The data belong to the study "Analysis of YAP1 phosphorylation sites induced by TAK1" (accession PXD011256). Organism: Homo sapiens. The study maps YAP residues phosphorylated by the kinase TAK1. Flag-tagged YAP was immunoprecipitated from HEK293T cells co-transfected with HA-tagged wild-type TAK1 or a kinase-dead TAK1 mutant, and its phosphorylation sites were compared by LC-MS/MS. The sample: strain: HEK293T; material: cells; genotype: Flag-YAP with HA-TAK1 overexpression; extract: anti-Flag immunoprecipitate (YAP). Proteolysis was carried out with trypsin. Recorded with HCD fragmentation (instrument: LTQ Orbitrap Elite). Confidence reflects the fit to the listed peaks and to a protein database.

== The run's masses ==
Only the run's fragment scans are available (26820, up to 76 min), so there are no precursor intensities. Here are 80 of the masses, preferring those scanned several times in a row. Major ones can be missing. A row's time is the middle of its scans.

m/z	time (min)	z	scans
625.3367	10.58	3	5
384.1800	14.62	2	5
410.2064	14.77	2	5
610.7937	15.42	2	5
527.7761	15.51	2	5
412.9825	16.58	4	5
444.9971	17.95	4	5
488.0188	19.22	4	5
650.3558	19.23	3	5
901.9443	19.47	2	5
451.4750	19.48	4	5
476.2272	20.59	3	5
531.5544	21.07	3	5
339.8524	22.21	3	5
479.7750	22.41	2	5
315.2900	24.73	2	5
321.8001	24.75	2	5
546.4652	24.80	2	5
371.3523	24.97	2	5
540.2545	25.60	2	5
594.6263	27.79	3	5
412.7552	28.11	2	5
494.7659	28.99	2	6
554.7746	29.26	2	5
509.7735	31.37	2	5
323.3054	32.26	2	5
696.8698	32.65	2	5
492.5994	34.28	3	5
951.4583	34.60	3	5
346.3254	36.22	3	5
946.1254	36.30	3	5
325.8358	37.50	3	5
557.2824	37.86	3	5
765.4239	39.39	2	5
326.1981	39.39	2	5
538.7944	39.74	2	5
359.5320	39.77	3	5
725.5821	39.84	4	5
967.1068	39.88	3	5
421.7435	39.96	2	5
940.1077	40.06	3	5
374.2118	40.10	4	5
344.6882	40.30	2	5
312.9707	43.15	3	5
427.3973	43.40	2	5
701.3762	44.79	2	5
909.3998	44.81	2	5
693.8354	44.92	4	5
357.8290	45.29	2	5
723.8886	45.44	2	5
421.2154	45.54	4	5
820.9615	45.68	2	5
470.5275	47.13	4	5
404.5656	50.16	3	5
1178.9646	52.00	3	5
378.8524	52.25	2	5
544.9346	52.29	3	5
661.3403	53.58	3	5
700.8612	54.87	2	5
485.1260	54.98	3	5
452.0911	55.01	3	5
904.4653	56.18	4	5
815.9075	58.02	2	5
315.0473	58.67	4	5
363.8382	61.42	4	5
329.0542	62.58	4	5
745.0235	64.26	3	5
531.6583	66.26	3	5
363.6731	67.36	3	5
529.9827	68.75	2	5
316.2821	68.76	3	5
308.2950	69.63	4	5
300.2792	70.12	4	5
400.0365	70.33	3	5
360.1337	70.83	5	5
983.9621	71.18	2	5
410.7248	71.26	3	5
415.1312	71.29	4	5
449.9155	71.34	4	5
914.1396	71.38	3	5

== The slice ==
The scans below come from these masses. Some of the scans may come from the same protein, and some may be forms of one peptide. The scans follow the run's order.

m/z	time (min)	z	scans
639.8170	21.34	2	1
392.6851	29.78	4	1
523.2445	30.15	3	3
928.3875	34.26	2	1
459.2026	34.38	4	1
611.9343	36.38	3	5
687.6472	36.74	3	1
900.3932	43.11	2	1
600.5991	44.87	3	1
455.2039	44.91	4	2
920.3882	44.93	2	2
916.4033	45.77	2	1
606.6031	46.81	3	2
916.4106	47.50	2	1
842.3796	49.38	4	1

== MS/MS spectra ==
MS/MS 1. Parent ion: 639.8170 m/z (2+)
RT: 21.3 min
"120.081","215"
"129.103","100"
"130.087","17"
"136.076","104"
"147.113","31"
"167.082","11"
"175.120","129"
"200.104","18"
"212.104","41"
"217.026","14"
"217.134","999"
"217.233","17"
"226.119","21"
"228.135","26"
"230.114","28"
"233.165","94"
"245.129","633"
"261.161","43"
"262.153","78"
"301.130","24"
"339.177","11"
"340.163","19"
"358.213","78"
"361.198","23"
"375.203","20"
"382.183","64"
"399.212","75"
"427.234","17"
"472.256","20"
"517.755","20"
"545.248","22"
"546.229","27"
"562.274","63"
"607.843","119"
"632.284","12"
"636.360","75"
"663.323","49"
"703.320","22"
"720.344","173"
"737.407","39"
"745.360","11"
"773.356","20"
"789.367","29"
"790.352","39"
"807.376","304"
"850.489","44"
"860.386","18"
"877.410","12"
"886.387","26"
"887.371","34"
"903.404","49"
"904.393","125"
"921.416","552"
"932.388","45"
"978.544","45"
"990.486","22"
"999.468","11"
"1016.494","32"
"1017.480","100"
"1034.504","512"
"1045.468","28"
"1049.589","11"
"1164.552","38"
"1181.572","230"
Explained peaks: 175.120: y1 +R | 262.153: y2 +S | 399.212: y3 +H | 562.274: y4 +Y | 663.323: y5 +T | 720.344: y6 +G | 807.376: y7 +S | 921.416: y8 +N | 1034.504: y9 +L | 517.755: y9++ | 1181.572: y10 +F | 245.129: b2 +PF | 358.213: b3 +L | 472.256: b4 +N | 1017.480: b9 | 382.183: y3-NH3 | 545.248: y4-NH3 | 703.320: y6-NH3 | 789.367: y7-H2O | 790.352: y7-NH3 | 903.404: y8-H2O | 904.393: y8-NH3 | 1016.494: y9-H2O | 1164.552: y10-NH3 | 999.468: b9-H2O | 217.134: a2 | 228.135: int. LN | 233.165: int. FL-CO | 261.161: int. FL | 301.130: int. YH | 375.203: int. FLN | 120.081: F immonium | 136.076: Y immonium
Peptide candidates:
1. PFLNSGTYHSR (secure)
Source protein: Transcriptional coactivator YAP1 (YAP1, P46937)

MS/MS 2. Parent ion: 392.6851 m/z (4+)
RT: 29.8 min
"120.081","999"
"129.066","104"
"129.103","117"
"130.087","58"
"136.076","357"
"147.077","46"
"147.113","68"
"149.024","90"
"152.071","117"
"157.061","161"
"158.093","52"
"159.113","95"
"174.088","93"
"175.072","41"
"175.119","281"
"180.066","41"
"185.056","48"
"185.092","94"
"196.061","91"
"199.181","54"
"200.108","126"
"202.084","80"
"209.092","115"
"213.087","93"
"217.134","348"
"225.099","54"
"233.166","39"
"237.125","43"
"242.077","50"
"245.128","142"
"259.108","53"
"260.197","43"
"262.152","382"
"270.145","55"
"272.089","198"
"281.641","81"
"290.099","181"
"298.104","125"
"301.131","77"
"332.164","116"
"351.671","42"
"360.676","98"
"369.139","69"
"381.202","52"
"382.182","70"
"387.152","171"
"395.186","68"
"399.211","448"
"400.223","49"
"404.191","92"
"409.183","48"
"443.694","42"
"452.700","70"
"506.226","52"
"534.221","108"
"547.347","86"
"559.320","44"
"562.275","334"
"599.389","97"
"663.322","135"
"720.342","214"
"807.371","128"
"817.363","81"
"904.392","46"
Compared with scan 1, this peptide measures about 289.09 Da heavier. Recurring here: scan 1's y1, y2, y3, y4, y5, y6 and y7. Moved by the same mass: scan 1's b2 to 534.221 (b5 here).
Explained peaks: 175.119: y1 +R | 262.152: y2 +S | 399.211: y3 +H | 200.108: y3++ | 562.275: y4 +Y | 281.641: y4++ | 663.322: y5 +T | 332.164: y5++ | 720.342: y6 +G | 360.676: y6++ | 807.371: y7 +S | 404.191: y7++ | 175.072: b2 +SS | 290.099: b3 +D | 387.152: b4 +P | 534.221: b5 +F | 158.093: y1-NH3 | 245.128: y2-NH3 | 381.202: y3-H2O | 382.182: y3-NH3 | 351.671: y6-H2O++ | 395.186: y7-H2O++ | 904.392: y8-NH3 | 452.700: y8-NH3++ | 157.061: b2-H2O | 272.089: b3-H2O | 369.139: b4-H2O | 147.077: a2 | 506.226: a5 | 174.088: int. NS-CO | 185.092: int. DP-CO | 202.084: int. NS | 213.087: int. DP | 225.099: int. HS | 301.131: int. YH | 120.081: F immonium | 136.076: Y immonium
Peptide candidates:
1. SSDPFLNSGTYHSR (secure)
Source protein: Transcriptional coactivator YAP1 (YAP1, P46937)

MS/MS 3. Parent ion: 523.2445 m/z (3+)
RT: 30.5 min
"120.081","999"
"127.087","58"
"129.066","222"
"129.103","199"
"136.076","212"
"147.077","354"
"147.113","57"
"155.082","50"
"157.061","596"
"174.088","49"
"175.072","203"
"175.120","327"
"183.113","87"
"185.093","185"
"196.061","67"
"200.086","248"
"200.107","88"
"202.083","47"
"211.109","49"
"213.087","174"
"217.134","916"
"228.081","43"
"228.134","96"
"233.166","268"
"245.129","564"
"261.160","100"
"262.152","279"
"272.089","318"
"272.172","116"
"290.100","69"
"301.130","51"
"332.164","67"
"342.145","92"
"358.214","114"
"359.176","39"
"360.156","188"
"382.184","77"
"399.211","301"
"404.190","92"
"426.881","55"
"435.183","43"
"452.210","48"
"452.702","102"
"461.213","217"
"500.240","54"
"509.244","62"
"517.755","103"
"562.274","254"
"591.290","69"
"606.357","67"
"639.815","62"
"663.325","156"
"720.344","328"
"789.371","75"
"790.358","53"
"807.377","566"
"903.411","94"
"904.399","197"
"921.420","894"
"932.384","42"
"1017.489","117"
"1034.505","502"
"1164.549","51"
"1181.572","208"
The same neutral mass as scan 2, at another charge. Shared peaks include that scan's y3, y3++, y4, y5, y5++, y6, y7 and y7++.
Explained peaks: 175.120: y1 +R | 262.152: y2 +S | 399.211: y3 +H | 200.107: y3++ | 562.274: y4 +Y | 663.325: y5 +T | 332.164: y5++ | 720.344: y6 +G | 807.377: y7 +S | 404.190: y7++ | 921.420: y8 +N | 461.213: y8++ | 1034.505: y9 +L | 517.755: y9++ | 1181.572: y10 +F | 591.290: y10++ | 639.815: y11++ +P | 426.881: y11+++ | 175.072: b2 +SS | 290.100: b3 +D | 382.184: y3-NH3 | 789.371: y7-H2O | 903.411: y8-H2O | 904.399: y8-NH3 | 452.210: y8-H2O++ | 452.702: y8-NH3++ | 509.244: y9-NH3++ | 1164.549: y10-NH3 | 157.061: b2-H2O | 272.089: b3-H2O | 147.077: a2 | 174.088: int. NS-CO | 185.093: int. DP-CO | 202.083: int. NS | 213.087: int. DP | 217.134: int. PF-CO | 228.134: int. LN | 233.166: int. FL-CO | 245.129: int. PF | 261.160: int. FL | 301.130: int. YH | 358.214: int. PFL | 360.156: int. DPF | 120.081: F immonium | 136.076: Y immonium
Peptide candidates:
1. SSDPFLNSGTYHSR (secure)
Source protein: Transcriptional coactivator YAP1 (YAP1, P46937)

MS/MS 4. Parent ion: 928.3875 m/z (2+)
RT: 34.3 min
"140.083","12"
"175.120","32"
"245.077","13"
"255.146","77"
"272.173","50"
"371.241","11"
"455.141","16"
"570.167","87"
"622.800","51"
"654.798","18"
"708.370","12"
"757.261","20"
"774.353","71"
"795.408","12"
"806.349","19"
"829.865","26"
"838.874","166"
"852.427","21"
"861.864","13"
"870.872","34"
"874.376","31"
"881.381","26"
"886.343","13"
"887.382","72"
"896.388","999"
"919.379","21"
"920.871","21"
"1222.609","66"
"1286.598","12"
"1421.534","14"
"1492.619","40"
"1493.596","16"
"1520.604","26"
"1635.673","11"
Explained peaks: 175.120: y1 +R | 272.173: y2 +P | 371.241: y3 +V | 708.370: y6 +SYS | 795.408: y7 +S | 1286.598: y12 | 806.349: y15++ +STD(na) | 870.872: y16++ +E | 245.077: b2 +DE | 570.167: b5 +STD(na) | 255.146: y2-NH3 | 1222.609: y12-CH4SO | 774.353: y15-CH4SO++ | 838.874: y16-CH4SO++ | 861.864: y16-H2O++ | 1421.534: b14-CH4SO | 1520.604: b15-CH4SO | 896.388: precursor-CH4SO++ | 919.379: precursor-H2O++
Peptide candidates:
1. DESTDSGLSM(ox)SSYSVPR and a sodium ion in place of a proton (+21.982 Da), position not fixed by the fragments (probable)
Source protein: Transcriptional coactivator YAP1 (YAP1, P46937)

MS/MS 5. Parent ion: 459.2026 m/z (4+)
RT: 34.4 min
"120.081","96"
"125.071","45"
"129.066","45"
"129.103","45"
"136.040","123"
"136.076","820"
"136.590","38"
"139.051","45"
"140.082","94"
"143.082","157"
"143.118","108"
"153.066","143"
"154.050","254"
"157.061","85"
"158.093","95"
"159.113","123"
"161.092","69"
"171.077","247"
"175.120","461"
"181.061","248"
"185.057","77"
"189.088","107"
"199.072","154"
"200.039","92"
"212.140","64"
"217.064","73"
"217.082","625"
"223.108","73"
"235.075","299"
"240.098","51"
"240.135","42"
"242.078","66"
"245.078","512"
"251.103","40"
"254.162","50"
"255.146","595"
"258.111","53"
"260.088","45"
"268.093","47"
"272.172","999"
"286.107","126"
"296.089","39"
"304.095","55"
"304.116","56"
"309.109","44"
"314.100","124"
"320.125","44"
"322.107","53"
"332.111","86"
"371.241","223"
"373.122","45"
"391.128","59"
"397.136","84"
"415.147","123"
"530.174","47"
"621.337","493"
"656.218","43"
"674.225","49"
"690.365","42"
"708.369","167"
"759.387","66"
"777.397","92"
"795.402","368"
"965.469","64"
Against scan 4, this peptide measures about 21.98 Da lighter. The peaks in common include scan 4's b2, y1, y2, y3, y6 and y7.
Explained peaks: 175.120: y1 +R | 272.172: y2 +P | 136.590: y2++ | 371.241: y3 +V | 621.337: y5 +YS | 708.369: y6 +S | 795.402: y7 +S | 245.078: b2 +DE | 332.111: b3 +S | 158.093: y1-NH3 | 254.162: y2-H2O | 255.146: y2-NH3 | 690.365: y6-H2O | 777.397: y7-H2O | 965.469: y9-CH4SO | 314.100: b3-H2O | 415.147: b4-H2O | 530.174: b5-H2O | 674.225: b7-H2O | 217.082: a2 | 304.116: a3 | 161.092: int. ST-CO | 171.077: int. ST-H2O | 189.088: int. ST | 217.064: int. SM(ox)-H2O | 223.108: int. SY-CO | 235.075: int. SM(ox) | 242.078: int. DSG-H2O | 251.103: int. SY | 260.088: int. DSG | 304.095: int. SM(ox)S-H2O | 322.107: int. SM(ox)S | 136.076: Y immonium
Peptide candidates:
1. DESTDSGLSM(ox)SSYSVPR (secure)
Source protein: Transcriptional coactivator YAP1 (YAP1, P46937)

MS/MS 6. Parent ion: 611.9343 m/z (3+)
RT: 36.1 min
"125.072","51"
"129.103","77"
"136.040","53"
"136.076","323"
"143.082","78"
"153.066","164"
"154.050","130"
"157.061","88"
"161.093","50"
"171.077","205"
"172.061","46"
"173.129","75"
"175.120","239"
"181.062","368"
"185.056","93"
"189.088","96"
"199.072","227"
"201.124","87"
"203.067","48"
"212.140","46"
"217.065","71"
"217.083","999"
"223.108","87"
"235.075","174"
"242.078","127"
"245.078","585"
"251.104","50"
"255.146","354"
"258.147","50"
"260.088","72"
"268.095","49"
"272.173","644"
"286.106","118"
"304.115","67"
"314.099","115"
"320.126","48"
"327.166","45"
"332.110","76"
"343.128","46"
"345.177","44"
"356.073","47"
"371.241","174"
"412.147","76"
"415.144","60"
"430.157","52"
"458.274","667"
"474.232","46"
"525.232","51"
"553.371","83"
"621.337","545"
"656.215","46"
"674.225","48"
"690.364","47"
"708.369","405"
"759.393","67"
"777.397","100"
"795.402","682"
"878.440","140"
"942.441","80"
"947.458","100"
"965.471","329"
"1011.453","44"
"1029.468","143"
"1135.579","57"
Same neutral mass as scan 5, in a different charge state, but 2 min later. The peaks in common include that scan's b2, b3, y1, y2, y3, y5, y6 and y7.
Explained peaks: 175.120: y1 +R | 272.173: y2 +P | 371.241: y3 +V | 458.274: y4 +S | 621.337: y5 +Y | 708.369: y6 +S | 795.402: y7 +S | 942.441: y8 +M(ox) | 1029.468: y9 +S | 245.078: b2 +DE | 332.110: b3 +S | 255.146: y2-NH3 | 690.364: y6-H2O | 777.397: y7-H2O | 878.440: y8-CH4SO | 965.471: y9-CH4SO | 1011.453: y9-H2O | 1135.579: y11-CH4SO | 314.099: b3-H2O | 415.144: b4-H2O | 674.225: b7-H2O | 217.083: a2 | 304.115: a3 | 161.093: int. ST-CO | 171.077: int. ST-H2O | 173.129: int. LS-CO | 185.056: int. DS-H2O | 189.088: int. ST | 201.124: int. LS | 203.067: int. DS | 217.065: int. SM(ox)-H2O | 223.108: int. SY-CO | 235.075: int. SM(ox) | 242.078: int. DSG-H2O | 251.104: int. SY | 258.147: int. SGL | 260.088: int. DSG | 345.177: int. SGLS | 136.076: Y immonium
Peptide candidates:
1. DESTDSGLSM(ox)SSYSVPR (secure)
Source protein: Transcriptional coactivator YAP1 (YAP1, P46937)

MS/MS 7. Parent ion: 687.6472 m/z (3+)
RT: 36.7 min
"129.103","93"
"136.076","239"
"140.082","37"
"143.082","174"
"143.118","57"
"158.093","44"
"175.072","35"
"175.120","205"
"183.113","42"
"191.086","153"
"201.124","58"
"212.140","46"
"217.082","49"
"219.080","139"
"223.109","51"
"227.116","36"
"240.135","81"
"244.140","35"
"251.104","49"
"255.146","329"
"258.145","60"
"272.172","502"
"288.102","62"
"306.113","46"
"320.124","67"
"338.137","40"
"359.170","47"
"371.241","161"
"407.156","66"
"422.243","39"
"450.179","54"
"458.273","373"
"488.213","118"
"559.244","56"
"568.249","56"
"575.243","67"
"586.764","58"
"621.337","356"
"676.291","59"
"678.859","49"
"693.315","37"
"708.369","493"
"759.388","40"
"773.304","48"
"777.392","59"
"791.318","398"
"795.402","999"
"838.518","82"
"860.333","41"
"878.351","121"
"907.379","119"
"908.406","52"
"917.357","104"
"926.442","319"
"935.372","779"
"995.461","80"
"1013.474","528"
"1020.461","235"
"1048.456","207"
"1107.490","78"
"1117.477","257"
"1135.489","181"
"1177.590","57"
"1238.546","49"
Against scan 5, the neutral mass is about 227.14 Da heavier. The peaks in common include scan 5's y1, y2, y3, y5, y6 and y7.
Explained peaks: 175.120: y1 +R | 272.172: y2 +P | 371.241: y3 +V | 458.273: y4 +S | 621.337: y5 +Y | 708.369: y6 +S | 795.402: y7 +S | 926.442: y8 +M | 1013.474: y9 +S | 244.140: b2 +SR | 359.170: b3 +D | 488.213: b4 +E | 575.243: b5 +S | 676.291: b6 +T | 791.318: b7 +D | 878.351: b8 +S | 935.372: b9 +G | 1048.456: b10 +L | 1135.489: b11 +S | 568.249: b11++ | 158.093: y1-NH3 | 255.146: y2-NH3 | 777.392: y7-H2O | 995.461: y9-H2O | 227.116: b2-NH3 | 773.304: b7-H2O | 860.333: b8-H2O | 917.357: b9-H2O | 1117.477: b11-H2O | 559.244: b11-H2O++ | 907.379: a9 | 1020.461: a10 | 1107.490: a11 | 175.072: int. SS | 183.113: int. LS-H2O | 191.086: int. SM-CO | 201.124: int. LS | 217.082: int. ES | 219.080: int. SM | 223.109: int. SY-CO | 240.135: int. SGL-H2O | 251.104: int. SY | 258.145: int. SGL | 288.102: int. SMS-H2O | 306.113: int. SMS | 320.124: int. SSY-H2O | 338.137: int. SSY | 136.076: Y immonium
Peptide candidates:
1. SRDESTDSGLSMSSYSVPR (secure)
Source protein: Transcriptional coactivator YAP1 (YAP1, P46937)

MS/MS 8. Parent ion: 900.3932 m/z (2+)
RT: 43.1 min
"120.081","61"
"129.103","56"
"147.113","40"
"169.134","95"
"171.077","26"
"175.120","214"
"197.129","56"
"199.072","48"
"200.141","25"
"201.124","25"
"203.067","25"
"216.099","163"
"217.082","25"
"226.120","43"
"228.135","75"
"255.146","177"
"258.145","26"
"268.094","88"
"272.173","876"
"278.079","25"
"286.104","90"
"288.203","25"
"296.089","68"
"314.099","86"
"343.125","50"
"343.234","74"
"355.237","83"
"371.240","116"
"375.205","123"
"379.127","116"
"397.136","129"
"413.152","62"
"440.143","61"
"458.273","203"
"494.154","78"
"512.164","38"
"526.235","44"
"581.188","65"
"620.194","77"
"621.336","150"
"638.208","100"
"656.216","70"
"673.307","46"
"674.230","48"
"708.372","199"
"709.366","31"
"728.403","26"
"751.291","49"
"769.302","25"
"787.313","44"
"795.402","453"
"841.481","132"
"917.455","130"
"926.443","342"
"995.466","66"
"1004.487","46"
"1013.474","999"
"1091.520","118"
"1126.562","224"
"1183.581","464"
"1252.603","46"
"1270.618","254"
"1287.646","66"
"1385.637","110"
Explained peaks: 175.120: y1 +R | 272.173: y2 +P | 371.240: y3 +V | 458.273: y4 +S | 621.336: y5 +Y | 708.372: y6 +S | 795.402: y7 +S | 926.443: y8 +M | 1013.474: y9 +S | 1126.562: y10 +L | 1183.581: y11 +G | 1270.618: y12 +S | 1385.637: y13 +D | 314.099: b3 +D(-h2o)ES | 674.230: b7 | 787.313: b8 +L | 255.146: y2-NH3 | 995.466: y9-H2O | 1252.603: y12-H2O | 296.089: b3-H2O | 397.136: b4-H2O | 512.164: b5-H2O | 656.216: b7-H2O | 769.302: b8-H2O | 199.072: a2 | 286.104: a3 | 169.134: int. VP-CO | 197.129: int. VP | 201.124: int. LS | 203.067: int. DS | 217.082: int. ES | 258.145: int. SGL
Peptide candidates:
1. D(-h2o)ESTDSGLSMSSYSVPR (uncertain)
2. DES(-h2o)TDSGLSMSSYSVPR (outside chance)
3. DE(-h2o)STDSGLSMSSYSVPR (outside chance)
Source protein: Transcriptional coactivator YAP1 (YAP1, P46937)

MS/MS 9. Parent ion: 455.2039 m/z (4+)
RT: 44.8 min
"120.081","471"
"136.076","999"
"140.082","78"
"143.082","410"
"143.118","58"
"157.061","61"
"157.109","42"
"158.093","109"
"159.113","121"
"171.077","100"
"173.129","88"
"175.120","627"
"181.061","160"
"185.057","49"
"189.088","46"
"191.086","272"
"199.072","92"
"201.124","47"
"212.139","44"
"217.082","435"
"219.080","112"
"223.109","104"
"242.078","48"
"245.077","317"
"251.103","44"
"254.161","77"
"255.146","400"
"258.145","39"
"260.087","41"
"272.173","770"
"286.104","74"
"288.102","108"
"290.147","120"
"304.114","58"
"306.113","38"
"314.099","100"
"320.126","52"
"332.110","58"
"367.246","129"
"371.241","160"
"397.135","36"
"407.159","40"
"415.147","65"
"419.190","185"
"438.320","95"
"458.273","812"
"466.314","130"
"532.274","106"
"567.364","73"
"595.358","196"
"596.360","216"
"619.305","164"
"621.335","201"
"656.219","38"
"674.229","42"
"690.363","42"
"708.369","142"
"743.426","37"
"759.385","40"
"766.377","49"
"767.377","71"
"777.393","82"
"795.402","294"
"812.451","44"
Relative to scan 6, this peptide measures about 15.99 Da lighter. The peaks in common include scan 6's b3, y1, y2, y3, y4, y5, y6 and y7.
Explained peaks: 175.120: y1 +R | 272.173: y2 +P | 371.241: y3 +V | 458.273: y4 +S | 621.335: y5 +Y | 708.369: y6 +S | 795.402: y7 +S | 245.077: b2 +DE | 332.110: b3 +S | 157.109: y1-H2O | 158.093: y1-NH3 | 255.146: y2-NH3 | 690.363: y6-H2O | 777.393: y7-H2O | 314.099: b3-H2O | 415.147: b4-H2O | 674.229: b7-H2O | 217.082: a2 | 304.114: a3 | 171.077: int. ST-H2O | 173.129: int. LS-CO | 189.088: int. ST | 191.086: int. SM-CO | 201.124: int. LS | 219.080: int. SM | 223.109: int. SY-CO | 242.078: int. DSG-H2O | 251.103: int. SY | 258.145: int. SGL | 260.087: int. DSG | 288.102: int. SMS-H2O | 306.113: int. SMS | 136.076: Y immonium
Peptide candidates:
1. DESTDSGLSMSSYSVPR (secure)
Source protein: Transcriptional coactivator YAP1 (YAP1, P46937)
Another precursor seems to contribute: RPIVEFSLEDR/3 at m/z 454.25, with 254.161: b2 | 290.147: y2 | 367.246: b3 | 419.190: y3 | 466.314: b4 | 532.274: y4 | 595.358: b5 | 619.305: y5 | 766.377: y6

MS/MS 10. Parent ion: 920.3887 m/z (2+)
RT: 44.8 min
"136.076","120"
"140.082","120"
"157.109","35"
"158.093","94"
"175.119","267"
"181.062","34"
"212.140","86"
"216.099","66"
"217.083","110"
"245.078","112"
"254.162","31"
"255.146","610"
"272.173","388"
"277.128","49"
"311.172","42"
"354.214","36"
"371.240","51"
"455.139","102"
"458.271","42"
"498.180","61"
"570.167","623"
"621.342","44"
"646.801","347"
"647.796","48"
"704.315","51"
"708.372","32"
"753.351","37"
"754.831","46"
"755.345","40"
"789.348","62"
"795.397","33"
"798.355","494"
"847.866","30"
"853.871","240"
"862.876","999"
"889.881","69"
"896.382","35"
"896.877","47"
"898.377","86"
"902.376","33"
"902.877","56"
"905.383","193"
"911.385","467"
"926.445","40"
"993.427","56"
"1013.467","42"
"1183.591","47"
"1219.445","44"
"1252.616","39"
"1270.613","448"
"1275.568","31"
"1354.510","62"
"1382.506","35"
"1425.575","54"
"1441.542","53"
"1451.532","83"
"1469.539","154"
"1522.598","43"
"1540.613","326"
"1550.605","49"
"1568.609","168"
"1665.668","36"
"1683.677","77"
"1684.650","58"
Explained peaks: -
Peptide candidates: no peptide assigned

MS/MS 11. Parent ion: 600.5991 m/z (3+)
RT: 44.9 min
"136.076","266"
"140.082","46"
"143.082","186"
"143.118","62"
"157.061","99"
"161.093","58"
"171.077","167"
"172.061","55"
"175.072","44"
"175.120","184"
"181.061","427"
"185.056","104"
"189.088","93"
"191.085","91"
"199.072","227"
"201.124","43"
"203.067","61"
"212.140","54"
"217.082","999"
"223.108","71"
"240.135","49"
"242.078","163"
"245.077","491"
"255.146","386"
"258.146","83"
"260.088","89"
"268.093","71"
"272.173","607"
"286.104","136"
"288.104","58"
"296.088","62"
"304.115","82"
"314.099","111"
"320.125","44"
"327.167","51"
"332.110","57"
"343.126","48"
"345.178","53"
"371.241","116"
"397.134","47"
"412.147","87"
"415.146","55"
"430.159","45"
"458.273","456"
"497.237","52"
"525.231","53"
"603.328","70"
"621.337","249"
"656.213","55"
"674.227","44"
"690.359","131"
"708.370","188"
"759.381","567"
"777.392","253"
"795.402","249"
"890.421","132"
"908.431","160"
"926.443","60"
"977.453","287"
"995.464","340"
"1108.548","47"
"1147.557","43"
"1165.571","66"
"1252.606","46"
Explained peaks: 175.120: y1 +R | 272.173: y2 +P | 371.241: y3 +V | 458.273: y4 +S | 621.337: y5 +Y | 708.370: y6 +S | 795.402: y7 +S | 926.443: y8 +M | 995.464: y9 +S(-h2o) | 1108.548: y10 +L | 1165.571: y11 +G | 1252.606: y12 +S | 245.077: b2 +DE | 332.110: b3 +S | 255.146: y2-NH3 | 603.328: y5-H2O | 690.359: y6-H2O | 777.392: y7-H2O | 908.431: y8-H2O | 977.453: y9-H2O | 1147.557: y11-H2O | 314.099: b3-H2O | 415.146: b4-H2O | 674.227: b7-H2O | 217.082: a2 | 304.115: a3 | 157.061: int. SS-H2O | 161.093: int. ST-CO | 171.077: int. ST-H2O | 175.072: int. SS | 185.056: int. DS-H2O | 189.088: int. ST | 203.067: int. DS | 240.135: int. GLS(-h2o) | 242.078: int. DSG-H2O | 258.146: int. SGL | 260.088: int. DSG | 288.104: int. S(-h2o)MS | 327.167: int. SGLS(-h2o) | 136.076: Y immonium
Peptide candidates:
1. DESTDSGLS(-h2o)MSSYSVPR (uncertain)
2. DESTDSGLSMS(-h2o)SYSVPR (outside chance)
3. DESTDSGLSMSS(-h2o)YSVPR (outside chance)
Source protein: Transcriptional coactivator YAP1 (YAP1, P46937)

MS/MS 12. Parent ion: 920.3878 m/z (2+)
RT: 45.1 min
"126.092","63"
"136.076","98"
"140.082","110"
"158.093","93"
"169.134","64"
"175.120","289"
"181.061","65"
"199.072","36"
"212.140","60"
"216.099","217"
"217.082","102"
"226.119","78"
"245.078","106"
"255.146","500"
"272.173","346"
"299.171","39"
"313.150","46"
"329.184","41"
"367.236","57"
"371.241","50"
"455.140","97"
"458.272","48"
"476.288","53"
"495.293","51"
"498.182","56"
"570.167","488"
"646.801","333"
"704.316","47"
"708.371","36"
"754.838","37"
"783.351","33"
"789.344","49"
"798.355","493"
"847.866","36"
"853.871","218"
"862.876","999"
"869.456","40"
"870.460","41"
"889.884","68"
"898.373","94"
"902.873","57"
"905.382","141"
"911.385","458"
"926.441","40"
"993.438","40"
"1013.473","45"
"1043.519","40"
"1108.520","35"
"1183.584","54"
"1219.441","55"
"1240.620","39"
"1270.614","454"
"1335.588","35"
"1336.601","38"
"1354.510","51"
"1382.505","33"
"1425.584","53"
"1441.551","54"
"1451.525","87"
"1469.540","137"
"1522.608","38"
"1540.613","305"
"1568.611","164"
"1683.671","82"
Compared with scan 4, the neutral mass is about 16.00 Da lighter. Shared peaks include scan 4's b2, b5, y1, y2, y3 and y6. Moved by the same mass, divided by the ion's charge: scan 4's y12 to 1270.614, y15++ to 798.355, y16++ to 862.876.
Explained peaks: 175.120: y1 +R | 272.173: y2 +P | 371.241: y3 +V | 458.272: y4 +S | 708.371: y6 +SY | 926.441: y8 +MS | 1013.473: y9 +S | 1183.584: y11 +GL | 1270.614: y12 +S | 704.316: y13++ +D(na) | 754.838: y14++ +T | 798.355: y15++ +S | 862.876: y16++ +E | 245.078: b2 +DE | 570.167: b5 +STD(na) | 1219.441: b12 | 1382.505: b13 +Y | 1469.540: b14 +S | 1568.611: b15 +V | 158.093: y1-NH3 | 255.146: y2-NH3 | 789.344: y15-H2O++ | 853.871: y16-H2O++ | 1451.525: b14-H2O | 217.082: a2 | 1354.510: a13 | 1441.551: a14 | 1540.613: a15 | 911.385: precursor-H2O++ | 455.140: int. ESTD(na) | 136.076: Y immonium
Peptide candidates:
1. DESTDSGLSMSSYSVPR with a sodium ion in place of a proton (+21.982 Da) (unlocalised) (probable)
Source protein: Transcriptional coactivator YAP1 (YAP1, P46937)

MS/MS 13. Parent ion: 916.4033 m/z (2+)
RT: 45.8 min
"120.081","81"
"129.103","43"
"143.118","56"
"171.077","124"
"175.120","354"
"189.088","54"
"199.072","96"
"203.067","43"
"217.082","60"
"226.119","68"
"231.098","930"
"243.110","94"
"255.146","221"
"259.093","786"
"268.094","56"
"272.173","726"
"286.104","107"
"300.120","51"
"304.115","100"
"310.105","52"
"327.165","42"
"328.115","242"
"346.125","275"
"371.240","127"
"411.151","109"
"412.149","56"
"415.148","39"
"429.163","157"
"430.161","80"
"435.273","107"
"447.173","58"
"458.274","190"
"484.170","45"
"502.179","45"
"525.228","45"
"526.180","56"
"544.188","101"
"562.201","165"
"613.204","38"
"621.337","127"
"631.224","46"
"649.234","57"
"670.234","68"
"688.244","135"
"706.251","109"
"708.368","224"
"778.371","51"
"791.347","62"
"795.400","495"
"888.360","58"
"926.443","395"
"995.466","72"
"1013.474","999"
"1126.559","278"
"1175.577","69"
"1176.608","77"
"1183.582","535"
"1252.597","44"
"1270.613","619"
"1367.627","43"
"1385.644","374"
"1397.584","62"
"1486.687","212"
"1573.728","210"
Explained peaks: -
Peptide candidates: unassigned

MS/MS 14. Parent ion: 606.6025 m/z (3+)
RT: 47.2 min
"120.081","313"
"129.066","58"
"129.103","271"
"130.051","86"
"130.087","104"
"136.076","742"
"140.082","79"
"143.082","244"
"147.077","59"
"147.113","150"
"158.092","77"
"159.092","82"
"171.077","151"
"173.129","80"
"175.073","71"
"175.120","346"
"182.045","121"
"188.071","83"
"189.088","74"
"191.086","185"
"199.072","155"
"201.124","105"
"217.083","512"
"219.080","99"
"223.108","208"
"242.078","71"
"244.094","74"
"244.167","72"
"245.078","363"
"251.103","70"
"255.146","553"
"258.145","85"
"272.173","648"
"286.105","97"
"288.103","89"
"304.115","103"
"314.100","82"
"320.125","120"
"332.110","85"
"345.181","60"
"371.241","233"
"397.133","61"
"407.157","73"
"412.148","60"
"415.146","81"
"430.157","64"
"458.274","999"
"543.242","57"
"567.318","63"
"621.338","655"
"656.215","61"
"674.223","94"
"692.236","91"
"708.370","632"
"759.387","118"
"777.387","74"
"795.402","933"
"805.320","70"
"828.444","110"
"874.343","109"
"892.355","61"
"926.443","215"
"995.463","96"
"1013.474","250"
The same neutral mass as scan 9, in a different charge state, but 2 min later. Recurring here: that scan's b3, y1, y2, y3, y4, y5, y6 and y7.
Explained peaks: 175.120: y1 +R | 272.173: y2 +P | 371.241: y3 +V | 458.274: y4 +S | 621.338: y5 +Y | 708.370: y6 +S | 795.402: y7 +S | 926.443: y8 +M | 1013.474: y9 +S | 245.078: b2 +DE | 332.110: b3 +S | 692.236: b7 | 805.320: b8 +L | 892.355: b9 +S | 158.092: y1-NH3 | 255.146: y2-NH3 | 777.387: y7-H2O | 995.463: y9-H2O | 314.100: b3-H2O | 415.146: b4-H2O | 674.223: b7-H2O | 874.343: b9-H2O | 217.083: a2 | 304.115: a3 | 147.077: int. SS-CO | 171.077: int. ST-H2O | 173.129: int. LS-CO | 175.073: int. SS | 189.088: int. ST | 191.086: int. SM-CO | 201.124: int. LS | 219.080: int. SM | 223.108: int. SY-CO | 251.103: int. SY | 258.145: int. SGL | 345.181: int. SGLS | 136.076: Y immonium
Peptide candidates:
1. DESTDSGLSMSSYSVPR (secure)
Source protein: Transcriptional coactivator YAP1 (YAP1, P46937)

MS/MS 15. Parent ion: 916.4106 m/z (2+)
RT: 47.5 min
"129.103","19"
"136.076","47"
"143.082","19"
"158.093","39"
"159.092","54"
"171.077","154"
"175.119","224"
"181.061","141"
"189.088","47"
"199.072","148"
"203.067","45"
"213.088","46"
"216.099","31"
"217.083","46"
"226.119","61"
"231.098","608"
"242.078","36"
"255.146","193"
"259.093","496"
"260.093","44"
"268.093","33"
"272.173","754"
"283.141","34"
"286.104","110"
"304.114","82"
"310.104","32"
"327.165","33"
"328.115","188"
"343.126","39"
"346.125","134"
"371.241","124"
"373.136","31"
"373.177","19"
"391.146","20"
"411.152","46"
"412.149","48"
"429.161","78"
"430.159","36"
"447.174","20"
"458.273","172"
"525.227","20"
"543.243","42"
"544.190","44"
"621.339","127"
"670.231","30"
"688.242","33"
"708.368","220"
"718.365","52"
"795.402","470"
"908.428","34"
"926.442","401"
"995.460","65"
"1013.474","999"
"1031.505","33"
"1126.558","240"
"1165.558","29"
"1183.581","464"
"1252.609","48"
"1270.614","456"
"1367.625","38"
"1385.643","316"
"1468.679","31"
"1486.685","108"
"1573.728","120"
Explained peaks: -
Peptide candidates: no reliable match

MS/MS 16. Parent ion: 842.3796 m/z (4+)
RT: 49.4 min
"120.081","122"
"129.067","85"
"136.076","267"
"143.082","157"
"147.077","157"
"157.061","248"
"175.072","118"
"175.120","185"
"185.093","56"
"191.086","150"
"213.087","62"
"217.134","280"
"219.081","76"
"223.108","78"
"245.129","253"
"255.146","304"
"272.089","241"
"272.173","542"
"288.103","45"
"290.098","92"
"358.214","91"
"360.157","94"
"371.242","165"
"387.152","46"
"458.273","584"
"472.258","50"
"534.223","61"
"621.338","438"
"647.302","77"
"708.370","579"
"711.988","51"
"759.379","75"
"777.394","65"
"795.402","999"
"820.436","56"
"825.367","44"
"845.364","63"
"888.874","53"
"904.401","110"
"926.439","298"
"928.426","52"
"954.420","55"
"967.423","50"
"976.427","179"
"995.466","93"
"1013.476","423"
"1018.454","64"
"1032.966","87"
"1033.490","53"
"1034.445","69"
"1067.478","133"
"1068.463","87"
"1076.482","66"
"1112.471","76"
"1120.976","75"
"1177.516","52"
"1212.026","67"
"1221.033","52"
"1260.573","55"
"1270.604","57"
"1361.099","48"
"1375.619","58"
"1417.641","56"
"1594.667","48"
Relative to scan 7, the neutral mass is about 1305.57 Da heavier. Recurring here: scan 7's y2, y3, y4, y5, y6, y7, y8 and y9. Shifted by that mass, divided by the ion's charge: scan 7's b11++ to 1221.033 (b23++ here).
Explained peaks: 175.120: y1 +R | 272.173: y2 +P | 371.242: y3 +V | 458.273: y4 +S | 621.338: y5 +Y | 708.370: y6 +S | 795.402: y7 +S | 926.439: y8 +M | 1013.476: y9 +S | 1270.604: y12 +SGL | 175.072: b2 +SS | 290.098: b3 +D | 387.152: b4 +P | 534.223: b5 +F | 647.302: b6 +L | 1120.976: b21++ | 1177.516: b22++ +L | 1221.033: b23++ +S | 255.146: y2-NH3 | 777.394: y7-H2O | 995.466: y9-H2O | 157.061: b2-H2O | 272.089: b3-H2O | 888.874: b16-NH3++ | 1212.026: b23-H2O++ | 147.077: a2 | 185.093: int. DP-CO | 191.086: int. SM-CO | 213.087: int. DP | 217.134: int. PF-CO | 219.081: int. SM | 245.129: int. PF | 358.214: int. PFL | 360.157: int. DPF | 472.258: int. PFLN | 120.081: F immonium | 136.076: Y immonium
Peptide candidates:
1. SSDPFLNSGTYHSRDESTDSGLSMSSYSVPR (secure)
Source protein: Transcriptional coactivator YAP1 (YAP1, P46937)

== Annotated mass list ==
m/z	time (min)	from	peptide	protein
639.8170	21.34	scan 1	PFLNSGTYHSR	YAP1
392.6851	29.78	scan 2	SSDPFLNSGTYHSR	YAP1
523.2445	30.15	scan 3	SSDPFLNSGTYHSR	YAP1
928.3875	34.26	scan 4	DESTDSGLSM(ox)SSYSVPR plus a sodium ion in place of a proton (+21.982 Da), site not determined	YAP1
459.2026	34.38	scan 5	DESTDSGLSM(ox)SSYSVPR	YAP1
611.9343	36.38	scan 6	DESTDSGLSM(ox)SSYSVPR	YAP1
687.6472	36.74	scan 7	SRDESTDSGLSMSSYSVPR	YAP1
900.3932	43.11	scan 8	D(-h2o)ESTDSGLSMSSYSVPR (site uncertain)	YAP1
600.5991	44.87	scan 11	DESTDSGLS(-h2o)MSSYSVPR (site uncertain)	YAP1
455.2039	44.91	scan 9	DESTDSGLSMSSYSVPR	YAP1
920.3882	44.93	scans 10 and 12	DESTDSGLSMSSYSVPR and a sodium ion in place of a proton (+21.982 Da), position not fixed by the fragments	YAP1
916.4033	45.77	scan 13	no label	-
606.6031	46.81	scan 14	DESTDSGLSMSSYSVPR	YAP1
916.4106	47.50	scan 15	no label	-
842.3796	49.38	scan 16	SSDPFLNSGTYHSRDESTDSGLSMSSYSVPR	YAP1

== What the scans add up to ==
- Scans 1, 2, 3, 4, 5, 6, 7, 8, 9, 11, 12, 14 and 16: 5 peptides of Transcriptional coactivator YAP1 (YAP1, P46937). These scans cover residues 381-411 of its 504 residues.